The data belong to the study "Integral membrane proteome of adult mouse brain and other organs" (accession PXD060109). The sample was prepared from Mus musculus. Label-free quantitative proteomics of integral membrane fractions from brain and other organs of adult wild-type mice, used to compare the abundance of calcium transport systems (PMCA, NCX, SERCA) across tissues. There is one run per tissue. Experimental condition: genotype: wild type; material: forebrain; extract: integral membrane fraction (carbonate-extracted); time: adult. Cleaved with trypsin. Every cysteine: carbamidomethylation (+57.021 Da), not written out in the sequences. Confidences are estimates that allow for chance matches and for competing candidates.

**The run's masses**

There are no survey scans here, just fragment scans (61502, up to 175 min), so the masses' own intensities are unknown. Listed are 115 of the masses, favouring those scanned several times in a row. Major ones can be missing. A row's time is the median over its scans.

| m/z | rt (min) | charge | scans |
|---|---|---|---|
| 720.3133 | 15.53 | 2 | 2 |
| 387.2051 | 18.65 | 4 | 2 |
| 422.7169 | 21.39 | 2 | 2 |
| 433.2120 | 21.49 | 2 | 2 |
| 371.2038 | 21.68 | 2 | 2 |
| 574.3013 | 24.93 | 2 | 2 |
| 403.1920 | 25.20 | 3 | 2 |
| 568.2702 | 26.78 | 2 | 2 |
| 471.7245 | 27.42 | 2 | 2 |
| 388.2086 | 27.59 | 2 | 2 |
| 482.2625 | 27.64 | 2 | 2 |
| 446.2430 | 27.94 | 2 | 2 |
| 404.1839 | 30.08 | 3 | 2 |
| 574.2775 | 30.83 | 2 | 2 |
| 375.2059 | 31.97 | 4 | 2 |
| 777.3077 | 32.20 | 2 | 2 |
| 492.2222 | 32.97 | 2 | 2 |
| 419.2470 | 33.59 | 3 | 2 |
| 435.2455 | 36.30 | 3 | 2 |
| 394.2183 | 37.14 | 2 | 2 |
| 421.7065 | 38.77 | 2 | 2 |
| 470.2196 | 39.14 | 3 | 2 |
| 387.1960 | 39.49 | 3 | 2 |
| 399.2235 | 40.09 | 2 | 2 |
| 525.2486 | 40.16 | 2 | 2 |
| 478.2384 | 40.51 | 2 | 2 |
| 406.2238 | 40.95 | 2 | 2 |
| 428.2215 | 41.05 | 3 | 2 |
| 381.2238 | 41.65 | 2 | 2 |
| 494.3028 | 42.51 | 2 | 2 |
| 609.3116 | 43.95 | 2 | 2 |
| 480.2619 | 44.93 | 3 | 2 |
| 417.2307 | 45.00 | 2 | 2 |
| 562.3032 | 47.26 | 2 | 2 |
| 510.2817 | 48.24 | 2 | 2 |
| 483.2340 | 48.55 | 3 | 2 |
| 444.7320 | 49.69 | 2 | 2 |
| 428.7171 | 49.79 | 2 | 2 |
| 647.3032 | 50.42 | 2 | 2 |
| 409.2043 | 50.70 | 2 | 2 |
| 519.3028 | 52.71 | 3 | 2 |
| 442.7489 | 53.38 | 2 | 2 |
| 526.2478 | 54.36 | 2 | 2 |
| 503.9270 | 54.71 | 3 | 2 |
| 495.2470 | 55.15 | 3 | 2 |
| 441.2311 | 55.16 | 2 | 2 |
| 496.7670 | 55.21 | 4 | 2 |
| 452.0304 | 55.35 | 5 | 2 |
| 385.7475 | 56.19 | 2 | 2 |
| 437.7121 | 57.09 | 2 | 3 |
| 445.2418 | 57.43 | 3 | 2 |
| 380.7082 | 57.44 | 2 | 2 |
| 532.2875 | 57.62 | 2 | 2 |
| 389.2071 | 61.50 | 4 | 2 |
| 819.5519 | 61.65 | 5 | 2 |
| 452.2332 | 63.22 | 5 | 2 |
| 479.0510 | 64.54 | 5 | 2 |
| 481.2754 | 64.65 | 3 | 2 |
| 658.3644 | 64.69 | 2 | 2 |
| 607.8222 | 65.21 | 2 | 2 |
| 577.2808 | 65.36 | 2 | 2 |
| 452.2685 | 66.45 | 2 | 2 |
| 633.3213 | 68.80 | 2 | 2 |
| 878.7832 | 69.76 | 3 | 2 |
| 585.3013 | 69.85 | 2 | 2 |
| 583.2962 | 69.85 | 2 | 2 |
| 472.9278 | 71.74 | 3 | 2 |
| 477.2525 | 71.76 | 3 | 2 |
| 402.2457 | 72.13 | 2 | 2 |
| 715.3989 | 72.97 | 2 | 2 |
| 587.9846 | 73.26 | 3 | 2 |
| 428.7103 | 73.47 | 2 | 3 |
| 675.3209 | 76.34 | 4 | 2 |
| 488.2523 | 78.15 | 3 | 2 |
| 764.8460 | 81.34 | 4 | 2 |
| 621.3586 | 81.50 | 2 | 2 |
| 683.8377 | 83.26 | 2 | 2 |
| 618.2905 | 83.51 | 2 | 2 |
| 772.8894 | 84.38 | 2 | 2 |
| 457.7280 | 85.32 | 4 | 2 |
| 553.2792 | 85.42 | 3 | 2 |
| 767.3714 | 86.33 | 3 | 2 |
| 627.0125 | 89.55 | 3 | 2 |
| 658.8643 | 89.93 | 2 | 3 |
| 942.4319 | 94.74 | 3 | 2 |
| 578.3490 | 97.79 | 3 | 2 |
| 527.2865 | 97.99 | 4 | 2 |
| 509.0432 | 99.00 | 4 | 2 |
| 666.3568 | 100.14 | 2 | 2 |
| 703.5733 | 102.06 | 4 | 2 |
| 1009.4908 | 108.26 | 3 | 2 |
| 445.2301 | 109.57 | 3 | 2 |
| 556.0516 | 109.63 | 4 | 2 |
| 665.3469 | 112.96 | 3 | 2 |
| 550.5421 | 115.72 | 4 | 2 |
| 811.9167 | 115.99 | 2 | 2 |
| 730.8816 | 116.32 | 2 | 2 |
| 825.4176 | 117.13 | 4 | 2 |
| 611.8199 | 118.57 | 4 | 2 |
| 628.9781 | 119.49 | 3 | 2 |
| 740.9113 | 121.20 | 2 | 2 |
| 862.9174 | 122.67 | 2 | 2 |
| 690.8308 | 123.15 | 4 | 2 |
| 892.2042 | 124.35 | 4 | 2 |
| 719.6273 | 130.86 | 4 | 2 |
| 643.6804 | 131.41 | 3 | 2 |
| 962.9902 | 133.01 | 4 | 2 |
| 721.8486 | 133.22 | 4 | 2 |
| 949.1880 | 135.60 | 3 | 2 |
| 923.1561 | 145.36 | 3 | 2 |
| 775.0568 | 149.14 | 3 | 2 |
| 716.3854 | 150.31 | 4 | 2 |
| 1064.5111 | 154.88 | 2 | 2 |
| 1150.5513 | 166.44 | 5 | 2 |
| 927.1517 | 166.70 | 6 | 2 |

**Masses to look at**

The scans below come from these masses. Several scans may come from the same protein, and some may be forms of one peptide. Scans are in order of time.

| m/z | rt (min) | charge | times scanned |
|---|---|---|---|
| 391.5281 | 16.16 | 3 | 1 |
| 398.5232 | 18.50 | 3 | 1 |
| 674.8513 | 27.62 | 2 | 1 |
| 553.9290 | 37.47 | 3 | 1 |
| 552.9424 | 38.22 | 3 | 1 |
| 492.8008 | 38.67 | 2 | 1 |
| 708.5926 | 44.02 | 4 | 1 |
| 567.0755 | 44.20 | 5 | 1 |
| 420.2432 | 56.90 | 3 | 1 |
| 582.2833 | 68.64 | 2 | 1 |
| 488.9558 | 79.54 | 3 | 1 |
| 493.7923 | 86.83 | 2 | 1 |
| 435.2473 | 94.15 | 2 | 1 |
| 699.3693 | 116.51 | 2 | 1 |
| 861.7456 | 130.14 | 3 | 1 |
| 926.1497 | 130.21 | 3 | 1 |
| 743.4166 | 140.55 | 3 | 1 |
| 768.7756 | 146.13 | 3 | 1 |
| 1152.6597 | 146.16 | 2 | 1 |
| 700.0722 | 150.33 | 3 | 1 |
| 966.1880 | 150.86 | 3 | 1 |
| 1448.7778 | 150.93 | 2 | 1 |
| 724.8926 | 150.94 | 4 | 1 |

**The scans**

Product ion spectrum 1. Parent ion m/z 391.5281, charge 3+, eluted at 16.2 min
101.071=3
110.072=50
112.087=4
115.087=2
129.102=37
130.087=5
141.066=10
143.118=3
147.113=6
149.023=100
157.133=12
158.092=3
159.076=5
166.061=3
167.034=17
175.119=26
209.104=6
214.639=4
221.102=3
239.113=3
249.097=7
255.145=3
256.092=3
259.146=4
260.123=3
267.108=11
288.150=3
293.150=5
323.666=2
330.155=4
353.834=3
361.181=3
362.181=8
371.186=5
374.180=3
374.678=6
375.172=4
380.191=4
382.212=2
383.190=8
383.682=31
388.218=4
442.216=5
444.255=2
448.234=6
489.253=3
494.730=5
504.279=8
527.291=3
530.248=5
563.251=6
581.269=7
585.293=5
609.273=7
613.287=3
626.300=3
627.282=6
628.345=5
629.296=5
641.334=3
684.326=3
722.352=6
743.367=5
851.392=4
Ions assigned: [(175.12, "y1"), (448.23, "y3"), (585.29, "y4"), (293.15, "y4²⁺"), (722.35, "y5"), (851.39, "y6"), (494.73, "y7²⁺"), (330.16, "y7³⁺"), (530.25, "y8²⁺"), (353.83, "y8³⁺"), (158.09, "y1-NH3"), (157.13, "a2"), (110.07, "imm(H)"), (112.09, "imm(R-NH3)")]
Assignment: LAHEHHCLR
Certainty: very high
From: Adenylate cyclase type 8 (Adcy8, P97490)

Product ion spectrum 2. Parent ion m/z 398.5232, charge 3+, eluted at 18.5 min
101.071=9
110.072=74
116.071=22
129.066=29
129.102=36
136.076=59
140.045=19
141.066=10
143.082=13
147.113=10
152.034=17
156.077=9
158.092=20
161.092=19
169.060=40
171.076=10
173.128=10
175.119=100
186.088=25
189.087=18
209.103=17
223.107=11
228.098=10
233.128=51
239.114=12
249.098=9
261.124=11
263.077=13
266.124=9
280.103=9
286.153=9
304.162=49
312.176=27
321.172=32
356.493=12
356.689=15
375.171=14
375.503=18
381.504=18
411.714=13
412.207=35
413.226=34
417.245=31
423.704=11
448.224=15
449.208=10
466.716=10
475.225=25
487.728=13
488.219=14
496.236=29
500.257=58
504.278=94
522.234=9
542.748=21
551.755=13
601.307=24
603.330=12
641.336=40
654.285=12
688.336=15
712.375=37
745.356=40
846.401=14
Ions assigned: [(175.12, "y1"), (312.18, "y2"), (413.23, "y3"), (500.26, "y4"), (601.31, "y5"), (688.34, "y6"), (745.36, "y7"), (846.40, "y8"), (423.70, "y8²⁺"), (261.12, "b2"), (449.21, "b4"), (158.09, "y1-NH3"), (488.22, "b5-H2O"), (233.13, "a2"), (110.07, "imm(H)"), (136.08, "imm(Y)")]
Assignment: PYSTGSTSTHR
Certainty: very high
From: Mitochondrial glutamate carrier 2 (Slc25a18, Q9DB41)

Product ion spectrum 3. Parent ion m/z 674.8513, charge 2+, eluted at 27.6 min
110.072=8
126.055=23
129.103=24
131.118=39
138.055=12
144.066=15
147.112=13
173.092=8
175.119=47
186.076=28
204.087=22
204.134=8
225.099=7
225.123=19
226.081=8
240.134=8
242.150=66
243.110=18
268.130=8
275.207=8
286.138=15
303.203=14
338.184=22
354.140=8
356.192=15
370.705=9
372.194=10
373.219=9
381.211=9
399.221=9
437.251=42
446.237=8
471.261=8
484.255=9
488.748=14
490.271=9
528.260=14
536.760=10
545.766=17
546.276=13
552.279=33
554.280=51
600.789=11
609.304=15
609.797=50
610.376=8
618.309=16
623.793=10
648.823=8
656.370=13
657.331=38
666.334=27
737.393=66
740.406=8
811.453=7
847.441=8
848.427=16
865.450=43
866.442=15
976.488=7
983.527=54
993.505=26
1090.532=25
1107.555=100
Ions assigned: [(175.12, "y1"), (338.18, "y2"), (437.25, "y3"), (552.28, "y4"), (737.39, "y6"), (865.45, "y7"), (993.51, "y8"), (1107.56, "y9"), (554.28, "y9²⁺"), (618.31, "y10²⁺"), (242.15, "b2"), (356.19, "b3"), (484.26, "b4"), (399.22, "b7²⁺"), (847.44, "y7-H2O"), (848.43, "y7-NH3"), (976.49, "y8-NH3"), (488.75, "y8-NH3²⁺"), (1090.53, "y9-NH3"), (545.77, "y9-NH3²⁺"), (609.30, "y10-H2O²⁺"), (609.80, "y10-NH3²⁺"), (225.12, "b2-NH3"), (666.33, "p-NH3²⁺"), (243.11, "int(QN)")]
Assignment: LQNQQGKDVYR
Certainty: very high
From: Mitochondrial glutamate carrier 2 (Slc25a18, Q9DB41)

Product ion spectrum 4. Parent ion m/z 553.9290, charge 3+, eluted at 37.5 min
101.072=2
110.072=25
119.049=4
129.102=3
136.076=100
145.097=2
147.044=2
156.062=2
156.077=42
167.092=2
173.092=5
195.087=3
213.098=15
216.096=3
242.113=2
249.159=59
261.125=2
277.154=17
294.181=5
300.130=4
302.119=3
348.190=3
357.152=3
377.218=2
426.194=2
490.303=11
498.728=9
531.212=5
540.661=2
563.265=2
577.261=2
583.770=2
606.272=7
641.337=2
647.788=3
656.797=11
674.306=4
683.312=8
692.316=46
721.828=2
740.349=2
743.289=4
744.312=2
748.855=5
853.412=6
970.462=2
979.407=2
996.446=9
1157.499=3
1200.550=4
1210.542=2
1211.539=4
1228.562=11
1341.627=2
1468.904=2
Ions assigned: [(156.08, "y1"), (213.10, "y2"), (300.13, "y3"), (357.15, "y4"), (531.21, "y6"), (743.29, "y8"), (996.45, "y10"), (498.73, "y10²⁺"), (1211.54, "y12"), (606.27, "y12²⁺"), (656.80, "y13²⁺"), (692.32, "y14²⁺"), (748.86, "y15²⁺"), (277.15, "b2"), (348.19, "b3"), (195.09, "y2-H2O"), (647.79, "y13-H2O²⁺"), (683.31, "y14-H2O²⁺"), (740.35, "y15-NH3²⁺"), (249.16, "a2"), (145.10, "int(AT-CO)"), (173.09, "int(AT)"), (216.10, "int(SQ)"), (101.07, "imm(Q)"), (110.07, "imm(H)"), (136.08, "imm(Y)")]
Assignment: YLATSQPRPDSSGSGH
Certainty: very high
From: Protein tweety homolog 3 (Ttyh3, Q6P5F7)

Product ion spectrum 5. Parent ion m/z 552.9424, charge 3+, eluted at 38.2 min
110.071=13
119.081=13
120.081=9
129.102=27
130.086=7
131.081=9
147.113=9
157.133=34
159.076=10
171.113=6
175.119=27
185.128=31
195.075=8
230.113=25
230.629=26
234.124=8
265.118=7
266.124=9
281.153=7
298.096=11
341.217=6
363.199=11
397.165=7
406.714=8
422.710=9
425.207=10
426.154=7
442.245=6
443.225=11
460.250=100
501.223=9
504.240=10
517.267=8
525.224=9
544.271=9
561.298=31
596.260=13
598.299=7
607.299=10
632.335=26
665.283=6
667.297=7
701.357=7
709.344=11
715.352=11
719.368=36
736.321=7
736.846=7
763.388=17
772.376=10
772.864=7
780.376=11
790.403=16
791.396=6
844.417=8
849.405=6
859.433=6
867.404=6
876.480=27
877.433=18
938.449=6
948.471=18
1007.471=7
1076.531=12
Ions assigned: [(175.12, "y1"), (363.20, "y3"), (460.25, "y4"), (230.63, "y4²⁺"), (561.30, "y5"), (281.15, "y5²⁺"), (632.34, "y6"), (719.37, "y7"), (790.40, "y8"), (877.43, "y9"), (948.47, "y10"), (1076.53, "y11"), (607.30, "y12²⁺"), (736.85, "y14²⁺"), (772.38, "y15²⁺"), (185.13, "b2"), (709.34, "b6"), (780.38, "b7"), (867.40, "b8"), (938.45, "b9"), (442.25, "y4-H2O"), (443.23, "y4-NH3"), (544.27, "y5-NH3"), (701.36, "y7-H2O"), (859.43, "y9-H2O"), (598.30, "y12-H2O²⁺"), (849.41, "b8-H2O"), (425.21, "b8-H2O²⁺"), (1007.47, "b10-H2O"), (504.24, "b10-H2O²⁺"), (157.13, "a2"), (131.08, "int(AS-CO)"), (159.08, "int(AS)"), (171.11, "int(AV)"), (230.11, "int(ASA)"), (266.12, "int(HQ)"), (298.10, "int(CH)"), (397.17, "int(VCH)"), (426.15, "int(CHQ)"), (525.22, "int(VCHQ)"), (110.07, "imm(H)")]
Assignment: LAVCHQASASATPTSR
Certainty: very high
From: Mitochondrial glutamate carrier 2 (Slc25a18, Q9DB41)

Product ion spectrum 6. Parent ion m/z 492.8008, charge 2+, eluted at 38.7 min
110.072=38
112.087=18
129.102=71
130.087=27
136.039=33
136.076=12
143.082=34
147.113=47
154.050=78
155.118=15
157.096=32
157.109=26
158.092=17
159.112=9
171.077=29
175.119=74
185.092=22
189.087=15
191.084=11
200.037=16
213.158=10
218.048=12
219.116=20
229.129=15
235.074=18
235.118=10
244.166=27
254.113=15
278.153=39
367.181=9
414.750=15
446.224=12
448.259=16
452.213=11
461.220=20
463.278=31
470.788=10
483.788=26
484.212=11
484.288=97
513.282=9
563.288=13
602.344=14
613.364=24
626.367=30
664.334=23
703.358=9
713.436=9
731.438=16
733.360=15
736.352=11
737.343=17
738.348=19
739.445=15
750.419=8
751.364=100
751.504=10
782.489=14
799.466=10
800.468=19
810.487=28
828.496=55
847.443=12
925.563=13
Ions assigned: [(175.12, "y1"), (731.44, "y7"), (828.50, "y8"), (414.75, "y8²⁺"), (513.28, "b5"), (626.37, "b6"), (739.45, "b7"), (810.49, "b8"), (157.11, "y1-H2O"), (158.09, "y1-NH3"), (229.13, "y2-NH3"), (713.44, "y7-H2O"), (782.49, "a8"), (483.79, "p-H2O²⁺"), (484.29, "p-NH3²⁺"), (112.09, "imm(R-NH3)")]
Assignment: RPSATLIAR
Certainty: very high
From: Mitochondrial glutamate carrier 2 (Slc25a18, Q9DB41)
Likely also present: SM[+15.9949]STDGLMK/2 at m/z 493.22, with y1 147.11, b2 235.07, y2 278.15, y4 448.26, y5 563.29, y6 664.33, y7 751.36

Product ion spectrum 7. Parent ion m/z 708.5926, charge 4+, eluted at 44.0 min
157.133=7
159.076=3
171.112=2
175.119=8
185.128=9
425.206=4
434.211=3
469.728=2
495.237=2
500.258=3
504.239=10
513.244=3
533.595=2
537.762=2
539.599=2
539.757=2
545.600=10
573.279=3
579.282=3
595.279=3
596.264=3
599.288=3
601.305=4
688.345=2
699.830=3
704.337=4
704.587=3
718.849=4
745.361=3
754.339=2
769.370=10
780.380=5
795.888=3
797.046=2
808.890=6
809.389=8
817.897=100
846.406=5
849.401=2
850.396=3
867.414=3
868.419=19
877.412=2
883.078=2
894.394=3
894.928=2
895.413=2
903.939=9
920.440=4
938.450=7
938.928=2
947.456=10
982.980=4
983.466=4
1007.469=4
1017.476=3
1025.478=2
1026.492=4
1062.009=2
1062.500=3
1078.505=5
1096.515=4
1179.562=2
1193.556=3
Compared with scan 5, the neutral mass is about 1174.54 Da heavier. The peaks in common include that scan's b2, b7, b8, b9 and y1. Shifted by that mass, divided by the ion's charge: scan 5's y4²⁺ to 817.90 (y15²⁺ here).
Ions assigned: [(175.12, "y1"), (500.26, "y4"), (601.31, "y5"), (745.36, "y7"), (846.41, "y8"), (1193.56, "y11"), (718.85, "y13²⁺"), (769.37, "y14²⁺"), (817.90, "y15²⁺"), (545.60, "y15³⁺"), (903.94, "y17²⁺"), (947.46, "y18²⁺"), (982.98, "y19²⁺"), (1026.49, "y20²⁺"), (1062.01, "y21²⁺"), (883.08, "y25³⁺"), (185.13, "b2"), (780.38, "b7"), (867.41, "b8"), (434.21, "b8²⁺"), (938.45, "b9"), (469.73, "b9²⁺"), (1025.48, "b10"), (513.24, "b10²⁺"), (1096.52, "b11"), (599.29, "b12²⁺"), (808.89, "y15-H2O²⁺"), (809.39, "y15-NH3²⁺"), (894.93, "y17-H2O²⁺"), (1017.48, "y20-H2O²⁺"), (849.40, "b8-H2O"), (850.40, "b8-NH3"), (425.21, "b8-H2O²⁺"), (920.44, "b9-H2O"), (1007.47, "b10-H2O"), (504.24, "b10-H2O²⁺"), (1078.51, "b11-H2O"), (539.76, "b11-H2O²⁺"), (1179.56, "b12-H2O"), (157.13, "a2"), (704.34, "p-NH3⁴⁺"), (159.08, "int(AS)"), (171.11, "int(AV)"), (704.59, "p-NH3⁴⁺ M+1")]
Assignment: LAVCHQASASATPTSRPYSTGSTSTHR
Certainty: very high
From: Mitochondrial glutamate carrier 2 (Slc25a18, Q9DB41)

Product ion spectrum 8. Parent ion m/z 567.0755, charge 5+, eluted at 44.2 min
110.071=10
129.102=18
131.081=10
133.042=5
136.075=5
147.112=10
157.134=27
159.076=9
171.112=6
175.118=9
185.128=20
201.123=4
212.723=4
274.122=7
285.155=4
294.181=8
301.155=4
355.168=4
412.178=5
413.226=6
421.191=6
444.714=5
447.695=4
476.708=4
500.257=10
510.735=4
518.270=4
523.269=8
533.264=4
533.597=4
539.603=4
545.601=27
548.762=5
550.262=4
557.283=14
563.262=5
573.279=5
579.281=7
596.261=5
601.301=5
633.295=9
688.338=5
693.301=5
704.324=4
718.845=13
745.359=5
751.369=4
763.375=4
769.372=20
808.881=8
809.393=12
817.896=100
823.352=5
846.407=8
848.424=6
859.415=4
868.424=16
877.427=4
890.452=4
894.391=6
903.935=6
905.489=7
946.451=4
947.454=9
Same neutral mass as scan 7, in a different charge state and at about the same time. The peaks in common include scan 7's y7, y8, y13²⁺, y14²⁺, y15²⁺, y15³⁺, y17²⁺ and y18²⁺.
Ions assigned: [(175.12, "y1"), (413.23, "y3"), (500.26, "y4"), (601.30, "y5"), (301.16, "y5²⁺"), (688.34, "y6"), (745.36, "y7"), (846.41, "y8"), (718.85, "y13²⁺"), (769.37, "y14²⁺"), (817.90, "y15²⁺"), (545.60, "y15³⁺"), (903.94, "y17²⁺"), (947.45, "y18²⁺"), (185.13, "b2"), (548.76, "b11²⁺"), (868.42, "b17²⁺"), (579.28, "b17³⁺"), (808.88, "y15-H2O²⁺"), (809.39, "y15-NH3²⁺"), (859.42, "b17-H2O²⁺"), (157.13, "a2"), (131.08, "int(AS-CO)"), (159.08, "int(AS)"), (171.11, "int(AV)"), (110.07, "imm(H)"), (133.04, "imm(C(cam))"), (136.08, "imm(Y)")]
Assignment: LAVCHQASASATPTSRPYSTGSTSTHR
Certainty: very high
From: Mitochondrial glutamate carrier 2 (Slc25a18, Q9DB41)

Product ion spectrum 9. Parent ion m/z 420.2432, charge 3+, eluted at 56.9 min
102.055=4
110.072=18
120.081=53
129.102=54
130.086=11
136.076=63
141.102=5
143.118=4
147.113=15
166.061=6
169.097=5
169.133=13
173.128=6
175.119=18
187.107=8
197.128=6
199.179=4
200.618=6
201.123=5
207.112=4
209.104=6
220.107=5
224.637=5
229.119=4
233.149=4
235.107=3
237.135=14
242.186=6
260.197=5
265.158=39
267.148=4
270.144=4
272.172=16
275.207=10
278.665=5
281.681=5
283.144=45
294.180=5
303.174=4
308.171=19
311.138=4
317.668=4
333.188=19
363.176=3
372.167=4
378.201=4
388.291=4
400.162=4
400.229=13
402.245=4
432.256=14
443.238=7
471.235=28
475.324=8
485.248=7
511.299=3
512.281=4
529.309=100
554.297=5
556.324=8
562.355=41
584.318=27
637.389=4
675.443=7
Ions assigned: [(147.11, "y1"), (260.20, "y2"), (637.39, "y5"), (129.10, "y1-H2O"), (130.09, "y1-NH3"), (242.19, "y2-H2O"), (363.18, "b3-NH3"), (102.06, "imm(E)"), (110.07, "imm(H)"), (136.08, "imm(Y)")]
Assignment: KHNIETYLIK
Certainty: high
From: Adenylate cyclase type 8 (Adcy8, P97490)

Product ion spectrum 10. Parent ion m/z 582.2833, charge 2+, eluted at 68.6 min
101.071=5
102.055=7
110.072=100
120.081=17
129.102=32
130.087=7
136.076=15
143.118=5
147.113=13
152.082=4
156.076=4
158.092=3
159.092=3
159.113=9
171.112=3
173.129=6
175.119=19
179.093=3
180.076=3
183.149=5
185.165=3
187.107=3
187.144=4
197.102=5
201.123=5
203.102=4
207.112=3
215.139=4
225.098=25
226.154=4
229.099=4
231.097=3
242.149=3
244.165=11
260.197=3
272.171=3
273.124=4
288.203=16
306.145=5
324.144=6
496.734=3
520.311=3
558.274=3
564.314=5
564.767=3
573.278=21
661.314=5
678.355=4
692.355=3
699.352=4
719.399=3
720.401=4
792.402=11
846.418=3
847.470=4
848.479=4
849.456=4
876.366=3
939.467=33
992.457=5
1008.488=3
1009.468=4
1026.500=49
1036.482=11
Ions assigned: [(175.12, "y1"), (288.20, "y2"), (564.31, "y4"), (678.36, "y5"), (792.40, "y6"), (939.47, "y7"), (1026.50, "y8"), (225.10, "b2"), (876.37, "b7"), (158.09, "y1-NH3"), (1008.49, "y8-H2O"), (1009.47, "y8-NH3"), (197.10, "a2"), (573.28, "p-H2O²⁺"), (102.06, "imm(E)"), (110.07, "imm(H)"), (120.08, "imm(F)")]
Assignment: HSFNNFELR
Certainty: very high
From: Adenylate cyclase type 8 (Adcy8, P97490)

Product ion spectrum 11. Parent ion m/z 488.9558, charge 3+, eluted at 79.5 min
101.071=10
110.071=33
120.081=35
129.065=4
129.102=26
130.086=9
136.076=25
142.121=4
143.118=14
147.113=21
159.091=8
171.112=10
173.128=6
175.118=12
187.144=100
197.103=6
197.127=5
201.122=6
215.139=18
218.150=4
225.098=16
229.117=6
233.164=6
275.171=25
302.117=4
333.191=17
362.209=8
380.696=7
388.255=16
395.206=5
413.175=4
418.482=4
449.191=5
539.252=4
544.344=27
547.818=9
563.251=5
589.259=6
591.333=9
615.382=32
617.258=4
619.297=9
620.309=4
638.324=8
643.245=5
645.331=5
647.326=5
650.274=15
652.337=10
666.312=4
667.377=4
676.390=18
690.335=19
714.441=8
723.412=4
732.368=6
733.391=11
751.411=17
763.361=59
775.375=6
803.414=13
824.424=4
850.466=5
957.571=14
Ions assigned: [(147.11, "y1"), (218.15, "y2"), (275.17, "y3"), (388.26, "y4"), (544.34, "y6"), (615.38, "y7"), (714.44, "y8"), (957.57, "y11"), (547.82, "y12²⁺"), (591.33, "y13²⁺"), (676.39, "y15²⁺"), (171.11, "b2"), (652.34, "b7"), (751.41, "b8"), (129.10, "y1-H2O"), (130.09, "y1-NH3"), (201.12, "y2-NH3"), (667.38, "y15-H2O²⁺"), (733.39, "b8-H2O"), (143.12, "a2"), (723.41, "a8"), (395.21, "int(GISH)"), (110.07, "imm(H)")]
Assignment: IGISHGSVVAGVIGAK
Certainty: very high
From: Adenylate cyclase type 8 (Adcy8, P97490)

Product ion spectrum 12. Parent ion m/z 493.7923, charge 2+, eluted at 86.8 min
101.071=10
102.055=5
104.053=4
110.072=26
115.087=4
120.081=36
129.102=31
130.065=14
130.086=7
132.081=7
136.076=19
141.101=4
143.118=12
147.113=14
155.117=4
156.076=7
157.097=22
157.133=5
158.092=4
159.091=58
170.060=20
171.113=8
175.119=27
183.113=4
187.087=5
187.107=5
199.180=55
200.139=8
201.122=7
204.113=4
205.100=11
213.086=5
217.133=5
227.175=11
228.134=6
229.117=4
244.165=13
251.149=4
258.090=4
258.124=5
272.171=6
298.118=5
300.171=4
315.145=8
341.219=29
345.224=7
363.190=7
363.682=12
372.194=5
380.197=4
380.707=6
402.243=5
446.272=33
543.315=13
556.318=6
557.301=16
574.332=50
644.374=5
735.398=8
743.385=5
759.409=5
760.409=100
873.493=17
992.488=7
Ions assigned: [(175.12, "y1"), (345.22, "y3"), (446.27, "y4"), (574.33, "y5"), (760.41, "y6"), (380.71, "y6²⁺"), (873.49, "y7"), (227.18, "b2"), (158.09, "y1-NH3"), (556.32, "y5-H2O"), (557.30, "y5-NH3"), (743.39, "y6-NH3"), (372.19, "y6-NH3²⁺"), (199.18, "a2"), (143.12, "int(AV-CO)"), (171.11, "int(AV)"), (300.17, "int(LW)"), (315.15, "int(WQ)"), (101.07, "imm(Q)"), (159.09, "imm(W)")]
Assignment: LLWQTAVR
Certainty: very high
From: Adenylate cyclase type 8 (Adcy8, P97490)

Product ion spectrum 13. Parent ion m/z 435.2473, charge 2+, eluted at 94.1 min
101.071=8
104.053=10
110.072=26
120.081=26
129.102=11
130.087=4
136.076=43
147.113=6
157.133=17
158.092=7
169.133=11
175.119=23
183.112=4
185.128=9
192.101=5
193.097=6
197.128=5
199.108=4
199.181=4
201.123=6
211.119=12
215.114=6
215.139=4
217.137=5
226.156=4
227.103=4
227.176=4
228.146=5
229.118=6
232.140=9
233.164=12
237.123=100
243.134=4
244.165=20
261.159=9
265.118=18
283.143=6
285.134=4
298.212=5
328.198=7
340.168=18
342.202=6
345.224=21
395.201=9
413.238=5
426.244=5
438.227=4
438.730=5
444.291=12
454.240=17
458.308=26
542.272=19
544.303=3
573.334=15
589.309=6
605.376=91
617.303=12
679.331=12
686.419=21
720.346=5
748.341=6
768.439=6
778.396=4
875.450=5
Ions assigned: [(175.12, "y1"), (232.14, "y2"), (345.22, "y3"), (458.31, "y4"), (605.38, "y5"), (768.44, "y6"), (265.12, "b2"), (158.09, "y1-NH3"), (215.11, "y2-NH3"), (328.20, "y3-NH3"), (237.12, "a2"), (426.24, "p-H2O²⁺"), (199.18, "int(LL-CO)"), (227.18, "int(LL)"), (233.16, "int(FL-CO)"), (261.16, "int(FL)"), (120.08, "imm(F)"), (136.08, "imm(Y)")]
Assignment: TYFLLGR
Certainty: very high
From: Adenylate cyclase type 8 (Adcy8, P97490)
Likely also present: ALLEVLGR/2 at m/z 435.77, with b2 185.13, b3 298.21, y4 444.29, y5 573.33, y6 686.42

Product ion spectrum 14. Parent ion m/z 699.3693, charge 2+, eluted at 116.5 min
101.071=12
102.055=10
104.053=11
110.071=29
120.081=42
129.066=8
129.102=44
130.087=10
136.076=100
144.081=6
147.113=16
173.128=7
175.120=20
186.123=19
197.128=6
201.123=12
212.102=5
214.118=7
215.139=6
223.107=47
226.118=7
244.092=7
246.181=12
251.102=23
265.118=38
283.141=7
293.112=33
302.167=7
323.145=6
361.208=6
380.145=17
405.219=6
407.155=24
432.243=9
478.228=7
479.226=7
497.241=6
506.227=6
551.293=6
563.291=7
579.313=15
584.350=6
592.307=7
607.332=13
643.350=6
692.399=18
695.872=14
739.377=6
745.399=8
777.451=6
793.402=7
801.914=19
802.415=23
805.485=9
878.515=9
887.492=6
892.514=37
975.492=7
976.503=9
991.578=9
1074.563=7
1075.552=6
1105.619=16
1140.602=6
Ions assigned: [(147.11, "y1"), (246.18, "y2"), (361.21, "y3"), (432.24, "y4"), (579.31, "y5"), (692.40, "y6"), (805.49, "y7"), (892.51, "y8"), (991.58, "y9"), (1105.62, "y10"), (293.11, "b2"), (407.16, "b3"), (506.23, "b4"), (129.10, "y1-H2O"), (130.09, "y1-NH3"), (265.12, "a2"), (478.23, "a4"), (173.13, "int(SI-CO)"), (186.12, "int(NV-CO)"), (201.12, "int(SI)"), (214.12, "int(NV)"), (244.09, "int(EN)"), (102.06, "imm(E)"), (120.08, "imm(F)"), (136.08, "imm(Y)")]
Assignment: YENVSILFADVK
Certainty: very high
From: Adenylate cyclase type 8 (Adcy8, P97490)

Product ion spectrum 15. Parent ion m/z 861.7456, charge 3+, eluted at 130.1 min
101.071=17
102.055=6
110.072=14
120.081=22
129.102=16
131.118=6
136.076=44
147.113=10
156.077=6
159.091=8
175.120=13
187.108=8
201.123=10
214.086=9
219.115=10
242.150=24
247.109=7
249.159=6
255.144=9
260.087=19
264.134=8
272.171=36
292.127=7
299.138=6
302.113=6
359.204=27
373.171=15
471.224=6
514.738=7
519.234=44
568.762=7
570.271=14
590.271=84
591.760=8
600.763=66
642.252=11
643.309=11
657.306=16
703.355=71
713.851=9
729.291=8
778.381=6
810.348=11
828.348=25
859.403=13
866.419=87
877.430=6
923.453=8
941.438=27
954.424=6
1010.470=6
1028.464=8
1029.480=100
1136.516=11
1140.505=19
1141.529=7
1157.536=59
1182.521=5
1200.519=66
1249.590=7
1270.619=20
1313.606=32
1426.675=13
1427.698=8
Ions assigned: [(175.12, "y1"), (272.17, "y2"), (359.20, "y3"), (519.23, "y4"), (590.27, "y5"), (703.36, "y6"), (866.42, "y7"), (1029.48, "y8"), (1157.54, "y9"), (1270.62, "y10"), (778.38, "y13²⁺"), (247.11, "b2"), (642.25, "b5"), (729.29, "b6"), (828.35, "b7"), (941.44, "b8"), (471.22, "b8²⁺"), (1028.46, "b9"), (514.74, "b9²⁺"), (1200.52, "b11"), (600.76, "b11²⁺"), (1313.61, "b12"), (657.31, "b12²⁺"), (1426.68, "b13"), (713.85, "b13²⁺"), (859.40, "b15²⁺"), (255.14, "y2-NH3"), (1140.51, "y9-NH3"), (570.27, "y9-H2O²⁺"), (810.35, "b7-H2O"), (1010.47, "b9-H2O"), (1136.52, "b11-CH4SO"), (1182.52, "b11-H2O"), (591.76, "b11-H2O²⁺"), (219.12, "a2"), (187.11, "int(SV)"), (201.12, "int(LS)"), (242.15, "int(LQ)"), (260.09, "int(SGD)"), (264.13, "int(QY-CO)"), (292.13, "int(QY)"), (373.17, "int(LSGD)"), (101.07, "imm(Q)"), (102.06, "imm(E)"), (110.07, "imm(H)"), (136.08, "imm(Y)")]
Assignment: M[+15.9949]VEEHSVLSGDILQYYLACSPR
Certainty: very high
From: Protein tweety homolog 3 (Ttyh3, Q6P5F7)

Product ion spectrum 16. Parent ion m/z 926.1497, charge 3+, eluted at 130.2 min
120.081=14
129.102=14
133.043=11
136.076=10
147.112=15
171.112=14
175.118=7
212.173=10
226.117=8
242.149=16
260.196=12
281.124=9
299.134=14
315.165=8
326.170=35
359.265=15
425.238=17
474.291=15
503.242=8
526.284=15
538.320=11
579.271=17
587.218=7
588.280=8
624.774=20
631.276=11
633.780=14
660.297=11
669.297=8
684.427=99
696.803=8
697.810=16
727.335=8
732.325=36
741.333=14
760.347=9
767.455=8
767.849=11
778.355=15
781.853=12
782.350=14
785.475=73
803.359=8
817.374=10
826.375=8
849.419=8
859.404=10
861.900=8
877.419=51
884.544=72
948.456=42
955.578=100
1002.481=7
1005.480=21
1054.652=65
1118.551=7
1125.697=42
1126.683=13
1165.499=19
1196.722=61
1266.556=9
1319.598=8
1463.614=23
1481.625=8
Ions assigned: [(147.11, "y1"), (260.20, "y2"), (359.27, "y3"), (474.29, "y4"), (684.43, "y6"), (785.48, "y7"), (884.54, "y8"), (955.58, "y9"), (1054.65, "y10"), (1125.70, "y11"), (1196.72, "y12"), (631.28, "b6"), (778.36, "b7"), (877.42, "b8"), (948.46, "b9"), (1005.48, "b10"), (503.24, "b10²⁺"), (1165.50, "b11"), (1266.56, "b12"), (633.78, "b12²⁺"), (669.30, "b13²⁺"), (697.81, "b14²⁺"), (1481.63, "b15"), (741.33, "b15²⁺"), (826.38, "b17²⁺"), (861.90, "b18²⁺"), (129.10, "y1-H2O"), (767.46, "y7-H2O"), (760.35, "b7-H2O"), (859.40, "b8-H2O"), (624.77, "b12-H2O²⁺"), (1319.60, "b13-H2O"), (660.30, "b13-H2O²⁺"), (1463.61, "b15-H2O"), (732.33, "b15-H2O²⁺"), (781.85, "b16-H2O²⁺"), (817.37, "b17-H2O²⁺"), (849.42, "a8"), (171.11, "int(VA)"), (242.15, "int(VAA)"), (315.17, "int(AGSV)"), (326.17, "int(PLD)"), (425.24, "int(PLDV)"), (538.32, "int(PLDVL)"), (120.08, "imm(F)"), (133.04, "imm(C(cam))"), (782.35, "b16-H2O²⁺ M+1")]
Assignment: ASFTHSFVAGCTAGSVAAVAVTPLDVLK
Certainty: very high
From: Mitochondrial glutamate carrier 2 (Slc25a18, Q9DB41)

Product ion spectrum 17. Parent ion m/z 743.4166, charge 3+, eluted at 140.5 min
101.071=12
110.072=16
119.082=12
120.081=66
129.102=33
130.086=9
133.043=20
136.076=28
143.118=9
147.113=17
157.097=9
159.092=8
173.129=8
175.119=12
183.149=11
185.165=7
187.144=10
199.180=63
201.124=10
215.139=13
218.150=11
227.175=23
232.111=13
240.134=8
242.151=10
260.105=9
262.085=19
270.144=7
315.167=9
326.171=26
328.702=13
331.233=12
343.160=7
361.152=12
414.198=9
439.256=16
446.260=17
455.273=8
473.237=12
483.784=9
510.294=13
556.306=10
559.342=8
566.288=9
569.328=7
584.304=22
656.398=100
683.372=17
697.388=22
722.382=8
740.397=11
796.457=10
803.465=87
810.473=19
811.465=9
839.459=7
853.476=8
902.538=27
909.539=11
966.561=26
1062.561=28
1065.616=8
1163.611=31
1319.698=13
Ions assigned: [(147.11, "y1"), (218.15, "y2"), (331.23, "y3"), (446.26, "y4"), (559.34, "y5"), (656.40, "y6"), (328.70, "y6²⁺"), (803.47, "y7"), (902.54, "y8"), (1062.56, "y9"), (1163.61, "y10"), (1319.70, "y12"), (227.18, "b2"), (569.33, "b6"), (697.39, "b8"), (810.47, "b9"), (909.54, "b10"), (966.56, "b11"), (129.10, "y1-H2O"), (130.09, "y1-NH3"), (201.12, "y2-NH3"), (199.18, "a2"), (157.10, "int(VG)"), (232.11, "int(CV-CO)"), (242.15, "int(GIA)"), (260.11, "int(CV)"), (262.09, "int(TC)"), (326.17, "int(PID)"), (343.16, "int(IN[+0.9840]GG)"), (361.15, "int(VTC)"), (439.26, "int(PIDL)"), (473.24, "int(FPID)"), (510.29, "int(PIDLA)"), (120.08, "imm(F)"), (133.04, "imm(C(cam))")]
Assignment: LIN[+0.9840]GGIAGLVGVTCVFPIDLAK
Certainty: high
From: Mitochondrial glutamate carrier 2 (Slc25a18, Q9DB41)

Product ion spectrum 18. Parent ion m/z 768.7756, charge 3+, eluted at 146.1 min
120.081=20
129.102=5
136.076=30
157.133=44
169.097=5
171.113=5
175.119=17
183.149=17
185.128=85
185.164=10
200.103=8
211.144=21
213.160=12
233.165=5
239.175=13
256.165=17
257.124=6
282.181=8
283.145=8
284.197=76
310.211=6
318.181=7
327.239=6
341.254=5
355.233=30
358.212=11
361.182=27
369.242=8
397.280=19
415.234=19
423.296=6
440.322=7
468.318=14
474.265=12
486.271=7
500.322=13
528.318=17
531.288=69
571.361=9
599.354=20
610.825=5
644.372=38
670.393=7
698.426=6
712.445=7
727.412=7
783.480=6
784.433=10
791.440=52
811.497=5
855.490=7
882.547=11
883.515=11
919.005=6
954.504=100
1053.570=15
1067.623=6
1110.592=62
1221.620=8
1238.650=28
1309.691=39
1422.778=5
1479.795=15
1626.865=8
Ions assigned: [(175.12, "y1"), (361.18, "y3"), (474.27, "y4"), (531.29, "y5"), (644.37, "y6"), (791.44, "y7"), (954.50, "y8"), (1053.57, "y9"), (1110.59, "y10"), (1238.65, "y11"), (1309.69, "y12"), (1422.78, "y13"), (1479.80, "y14"), (1626.87, "y15"), (919.01, "y17²⁺"), (185.13, "b2"), (284.20, "b3"), (397.28, "b4"), (468.32, "b5"), (882.55, "b9"), (1221.62, "y11-NH3"), (610.83, "y11-H2O²⁺"), (157.13, "a2"), (440.32, "a5"), (169.10, "int(AP)"), (171.11, "int(GI)"), (183.15, "int(PL-CO)"), (185.16, "int(LV-CO)"), (200.10, "int(AQ)"), (211.14, "int(PL)"), (213.16, "int(LV)"), (257.12, "int(AQG)"), (282.18, "int(IAP)"), (318.18, "int(LFG)"), (358.21, "int(PLF)"), (415.23, "int(PLFG)"), (528.32, "int(PLFGI)"), (599.35, "int(PLFGIA)"), (120.08, "imm(F)"), (136.08, "imm(Y)")]
Assignment: ALVIAPLFGIAQGVYFIGIGER
Certainty: very high
From: Mitochondrial glutamate carrier 2 (Slc25a18, Q9DB41)

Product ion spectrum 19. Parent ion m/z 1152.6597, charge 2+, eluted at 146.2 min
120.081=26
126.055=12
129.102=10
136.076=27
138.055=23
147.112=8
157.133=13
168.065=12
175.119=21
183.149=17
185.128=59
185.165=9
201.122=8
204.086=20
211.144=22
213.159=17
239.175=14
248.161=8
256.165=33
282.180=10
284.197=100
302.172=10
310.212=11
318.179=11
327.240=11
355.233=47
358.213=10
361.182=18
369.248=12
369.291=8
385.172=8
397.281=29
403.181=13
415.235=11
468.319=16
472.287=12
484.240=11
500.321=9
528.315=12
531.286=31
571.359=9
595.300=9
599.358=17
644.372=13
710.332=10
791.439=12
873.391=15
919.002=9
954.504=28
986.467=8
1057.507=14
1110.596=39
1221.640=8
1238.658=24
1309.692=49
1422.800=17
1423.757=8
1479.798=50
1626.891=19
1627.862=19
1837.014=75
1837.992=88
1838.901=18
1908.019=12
Same neutral mass as scan 18, at another charge and at about the same time. Recurring here: that scan's y6, y7, y8, y10, y11, y12, y14 and y17²⁺.
Ions assigned: [(175.12, "y1"), (361.18, "y3"), (531.29, "y5"), (644.37, "y6"), (791.44, "y7"), (954.50, "y8"), (1110.60, "y10"), (1238.66, "y11"), (1309.69, "y12"), (1479.80, "y14"), (1837.01, "y17"), (919.00, "y17²⁺"), (1908.02, "y18"), (185.13, "b2"), (284.20, "b3"), (397.28, "b4"), (468.32, "b5"), (1221.64, "y11-NH3"), (157.13, "a2"), (183.15, "int(PL-CO)"), (185.17, "int(LV-CO)"), (211.14, "int(PL)"), (213.16, "int(LV)"), (282.18, "int(IAP)"), (318.18, "int(LFG)"), (358.21, "int(PLF)"), (415.24, "int(PLFG)"), (528.32, "int(PLFGI)"), (599.36, "int(PLFGIA)"), (120.08, "imm(F)"), (136.08, "imm(Y)")]
Assignment: ALVIAPLFGIAQGVYFIGIGER
Certainty: very high
From: Mitochondrial glutamate carrier 2 (Slc25a18, Q9DB41)

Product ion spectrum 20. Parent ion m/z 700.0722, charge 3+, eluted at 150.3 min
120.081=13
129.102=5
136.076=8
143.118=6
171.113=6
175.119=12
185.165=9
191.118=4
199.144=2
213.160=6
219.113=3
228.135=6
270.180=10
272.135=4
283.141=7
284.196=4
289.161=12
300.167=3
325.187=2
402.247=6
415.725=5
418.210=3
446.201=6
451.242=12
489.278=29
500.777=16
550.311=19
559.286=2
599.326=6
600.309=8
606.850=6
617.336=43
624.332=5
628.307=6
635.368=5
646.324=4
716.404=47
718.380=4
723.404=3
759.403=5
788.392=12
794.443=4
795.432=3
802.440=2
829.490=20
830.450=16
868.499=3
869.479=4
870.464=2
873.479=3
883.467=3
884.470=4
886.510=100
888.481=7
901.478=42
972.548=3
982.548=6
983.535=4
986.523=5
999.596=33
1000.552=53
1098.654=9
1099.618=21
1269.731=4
Ions assigned: [(175.12, "y1"), (289.16, "y2"), (402.25, "y3"), (489.28, "y4"), (617.34, "y5"), (716.40, "y6"), (829.49, "y7"), (886.51, "y8"), (999.60, "y9"), (1098.65, "y10"), (559.29, "b5"), (646.32, "b6"), (759.40, "b7"), (830.45, "b8"), (901.48, "b9"), (1000.55, "b10"), (1099.62, "b11"), (1269.73, "b13"), (272.14, "y2-NH3"), (599.33, "y5-H2O"), (600.31, "y5-NH3"), (300.17, "y5-H2O²⁺"), (868.50, "y8-H2O"), (869.48, "y8-NH3"), (628.31, "b6-H2O"), (883.47, "b9-H2O"), (873.48, "a9"), (972.55, "a10"), (143.12, "int(AV-CO)"), (171.11, "int(AV)"), (185.17, "int(VL-CO)"), (199.14, "int(VV)"), (213.16, "int(VL)"), (228.14, "int(VQ)"), (270.18, "int(AVV)"), (283.14, "int(PGQ)"), (284.20, "int(LGL)"), (446.20, "int(PGQY)"), (136.08, "imm(Y)")]
Assignment: LPGQYSLAAVVLGLVQSLNR
Certainty: very high
From: Adenylate cyclase type 8 (Adcy8, P97490)

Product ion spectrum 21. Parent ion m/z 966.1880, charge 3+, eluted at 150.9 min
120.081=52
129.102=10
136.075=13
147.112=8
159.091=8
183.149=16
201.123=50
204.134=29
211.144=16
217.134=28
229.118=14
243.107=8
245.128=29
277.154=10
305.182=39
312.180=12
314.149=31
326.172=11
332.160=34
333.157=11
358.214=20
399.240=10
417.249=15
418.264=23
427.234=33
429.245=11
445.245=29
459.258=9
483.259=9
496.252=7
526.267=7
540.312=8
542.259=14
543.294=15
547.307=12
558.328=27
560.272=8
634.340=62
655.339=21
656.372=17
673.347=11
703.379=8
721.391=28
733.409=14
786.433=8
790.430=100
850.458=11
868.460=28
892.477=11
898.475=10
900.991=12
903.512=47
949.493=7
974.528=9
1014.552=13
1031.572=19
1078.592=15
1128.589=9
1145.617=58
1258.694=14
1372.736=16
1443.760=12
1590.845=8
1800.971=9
Ions assigned: [(147.11, "y1"), (204.13, "y2"), (305.18, "y3"), (418.26, "y4"), (547.31, "y5"), (634.34, "y6"), (733.41, "y7"), (790.43, "y8"), (903.51, "y9"), (1031.57, "y10"), (1145.62, "y11"), (1258.69, "y12"), (1372.74, "y13"), (1443.76, "y14"), (1590.85, "y15"), (1800.97, "y17"), (900.99, "y17²⁺"), (974.53, "y18²⁺"), (229.12, "b2"), (326.17, "b3"), (560.27, "b5"), (673.35, "b6"), (786.43, "b7"), (949.49, "b8"), (129.10, "y1-H2O"), (1014.55, "y10-NH3"), (1128.59, "y11-NH3"), (892.48, "y17-NH3²⁺"), (542.26, "b5-H2O"), (655.34, "b6-H2O"), (201.12, "a2"), (183.15, "int(IP-CO)"), (211.14, "int(IP)"), (217.13, "int(PF-CO)"), (243.11, "int(NQ)"), (245.13, "int(PF)"), (277.15, "int(IY)"), (314.15, "int(PFS-H2O)"), (332.16, "int(PFS)"), (333.16, "int(FAN)"), (358.21, "int(IPF)"), (429.25, "int(PLFA)"), (445.25, "int(IPFS)"), (543.29, "int(PLFAN)"), (558.33, "int(PFSII)"), (656.37, "int(PLFANL)"), (721.39, "int(PFSIIY)"), (120.08, "imm(F)"), (136.08, "imm(Y)")]
Assignment: DIPFSIIYFPLFANLNQLGVSELTGK
Certainty: very high
From: Mitochondrial glutamate carrier 2 (Slc25a18, Q9DB41)

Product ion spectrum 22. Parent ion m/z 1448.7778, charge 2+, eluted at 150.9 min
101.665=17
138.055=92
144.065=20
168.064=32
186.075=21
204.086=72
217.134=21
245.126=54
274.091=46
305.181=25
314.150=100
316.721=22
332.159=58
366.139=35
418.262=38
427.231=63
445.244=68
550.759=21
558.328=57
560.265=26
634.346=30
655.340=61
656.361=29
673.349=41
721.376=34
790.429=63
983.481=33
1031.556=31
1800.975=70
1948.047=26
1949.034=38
The same neutral mass as scan 21, in a different charge state and at about the same time. The peaks in common include scan 21's b5, b6, y3, y4, y6, y8, y10 and y17.
Ions assigned: [(305.18, "y3"), (418.26, "y4"), (634.35, "y6"), (790.43, "y8"), (1031.56, "y10"), (1800.98, "y17"), (1948.05, "y18"), (560.27, "b5"), (673.35, "b6"), (655.34, "b6-H2O"), (314.15, "int(PFS-H2O)"), (332.16, "int(PFS)"), (445.24, "int(IPFS)"), (558.33, "int(PFSII)")]
Assignment: DIPFSIIYFPLFANLNQLGVSELTGK
Certainty: high
From: Mitochondrial glutamate carrier 2 (Slc25a18, Q9DB41)

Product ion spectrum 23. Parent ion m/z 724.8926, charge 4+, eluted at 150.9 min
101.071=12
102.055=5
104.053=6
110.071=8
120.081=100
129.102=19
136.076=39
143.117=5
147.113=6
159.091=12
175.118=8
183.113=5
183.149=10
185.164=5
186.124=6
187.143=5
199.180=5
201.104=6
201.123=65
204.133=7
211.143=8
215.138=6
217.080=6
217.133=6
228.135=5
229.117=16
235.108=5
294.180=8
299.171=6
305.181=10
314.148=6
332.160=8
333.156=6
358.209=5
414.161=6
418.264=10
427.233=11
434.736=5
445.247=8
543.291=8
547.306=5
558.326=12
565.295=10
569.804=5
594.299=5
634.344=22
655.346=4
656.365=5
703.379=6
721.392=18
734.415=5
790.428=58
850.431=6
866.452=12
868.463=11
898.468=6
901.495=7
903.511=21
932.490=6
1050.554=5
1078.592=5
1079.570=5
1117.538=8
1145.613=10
The same neutral mass as scan 22, in a different charge state and at about the same time. Recurring here: scan 22's y3, y4, y6 and y8.
Ions assigned: [(147.11, "y1"), (204.13, "y2"), (305.18, "y3"), (418.26, "y4"), (547.31, "y5"), (634.34, "y6"), (790.43, "y8"), (903.51, "y9"), (1145.61, "y11"), (229.12, "b2"), (129.10, "y1-H2O"), (186.12, "y2-H2O"), (655.35, "b6-H2O"), (201.12, "a2"), (183.15, "int(IP-CO)"), (187.14, "int(LT-CO)"), (211.14, "int(IP)"), (215.14, "int(LT)"), (217.08, "int(SE)"), (228.14, "int(NL)"), (235.11, "int(FS)"), (299.17, "int(ANL)"), (314.15, "int(PFS-H2O)"), (332.16, "int(PFS)"), (333.16, "int(FAN)"), (358.21, "int(IPF)"), (543.29, "int(PLFAN)"), (558.33, "int(PFSII)"), (721.39, "int(PFSIIY)"), (101.07, "imm(Q)"), (102.06, "imm(E)"), (120.08, "imm(F)"), (136.08, "imm(Y)")]
Assignment: DIPFSIIYFPLFANLNQLGVSELTGK
Certainty: high
From: Mitochondrial glutamate carrier 2 (Slc25a18, Q9DB41)

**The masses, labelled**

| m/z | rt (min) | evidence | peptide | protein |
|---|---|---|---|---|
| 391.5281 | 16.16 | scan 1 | LAHEHHCLR | Adcy8 |
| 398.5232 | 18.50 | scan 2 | PYSTGSTSTHR | Slc25a18 |
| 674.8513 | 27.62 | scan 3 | LQNQQGKDVYR | Slc25a18 |
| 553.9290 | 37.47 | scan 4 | YLATSQPRPDSSGSGH | Ttyh3 |
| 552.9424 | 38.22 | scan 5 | LAVCHQASASATPTSR | Slc25a18 |
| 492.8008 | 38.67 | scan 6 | RPSATLIAR | Slc25a18 |
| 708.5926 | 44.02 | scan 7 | LAVCHQASASATPTSRPYSTGSTSTHR | Slc25a18 |
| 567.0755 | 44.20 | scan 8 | LAVCHQASASATPTSRPYSTGSTSTHR | Slc25a18 |
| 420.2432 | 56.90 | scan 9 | KHNIETYLIK | Adcy8 |
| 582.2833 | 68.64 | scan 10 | HSFNNFELR | Adcy8 |
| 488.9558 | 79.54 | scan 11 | IGISHGSVVAGVIGAK | Adcy8 |
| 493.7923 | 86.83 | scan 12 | LLWQTAVR | Adcy8 |
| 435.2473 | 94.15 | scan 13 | TYFLLGR | Adcy8 |
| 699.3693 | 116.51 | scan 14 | YENVSILFADVK | Adcy8 |
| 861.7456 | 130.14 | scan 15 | M[+15.9949]VEEHSVLSGDILQYYLACSPR | Ttyh3 |
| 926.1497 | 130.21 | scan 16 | ASFTHSFVAGCTAGSVAAVAVTPLDVLK | Slc25a18 |
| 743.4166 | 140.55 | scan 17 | LIN[+0.9840]GGIAGLVGVTCVFPIDLAK | Slc25a18 |
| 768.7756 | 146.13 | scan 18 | ALVIAPLFGIAQGVYFIGIGER | Slc25a18 |
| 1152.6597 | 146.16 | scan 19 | ALVIAPLFGIAQGVYFIGIGER | Slc25a18 |
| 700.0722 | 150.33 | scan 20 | LPGQYSLAAVVLGLVQSLNR | Adcy8 |
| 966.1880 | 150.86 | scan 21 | DIPFSIIYFPLFANLNQLGVSELTGK | Slc25a18 |
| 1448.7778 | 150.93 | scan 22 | DIPFSIIYFPLFANLNQLGVSELTGK | Slc25a18 |
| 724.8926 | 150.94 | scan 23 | DIPFSIIYFPLFANLNQLGVSELTGK | Slc25a18 |

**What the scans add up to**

- Scans 1, 9, 10, 11, 12, 13, 14 and 20: 8 peptides of Adenylate cyclase type 8 (Adcy8, P97490). These scans cover residues 36-43, 408-419, 447-455, 577-586, 1078-1102, 1165-1171 and 1184-1203 of its 1249 residues.
- Scans 2, 3, 5, 6, 7, 8, 16, 17, 18, 19, 21, 22 and 23: 9 peptides of Mitochondrial glutamate carrier 2 (Slc25a18, Q9DB41). These scans cover residues 17-38, 41-51, 141-176, 198-251 and 293-314 of its 320 residues.
- Scans 4 and 15: 2 peptides of Protein tweety homolog 3 (Ttyh3, Q6P5F7). These scans cover residues 281-302 and 509-524 of its 524 residues.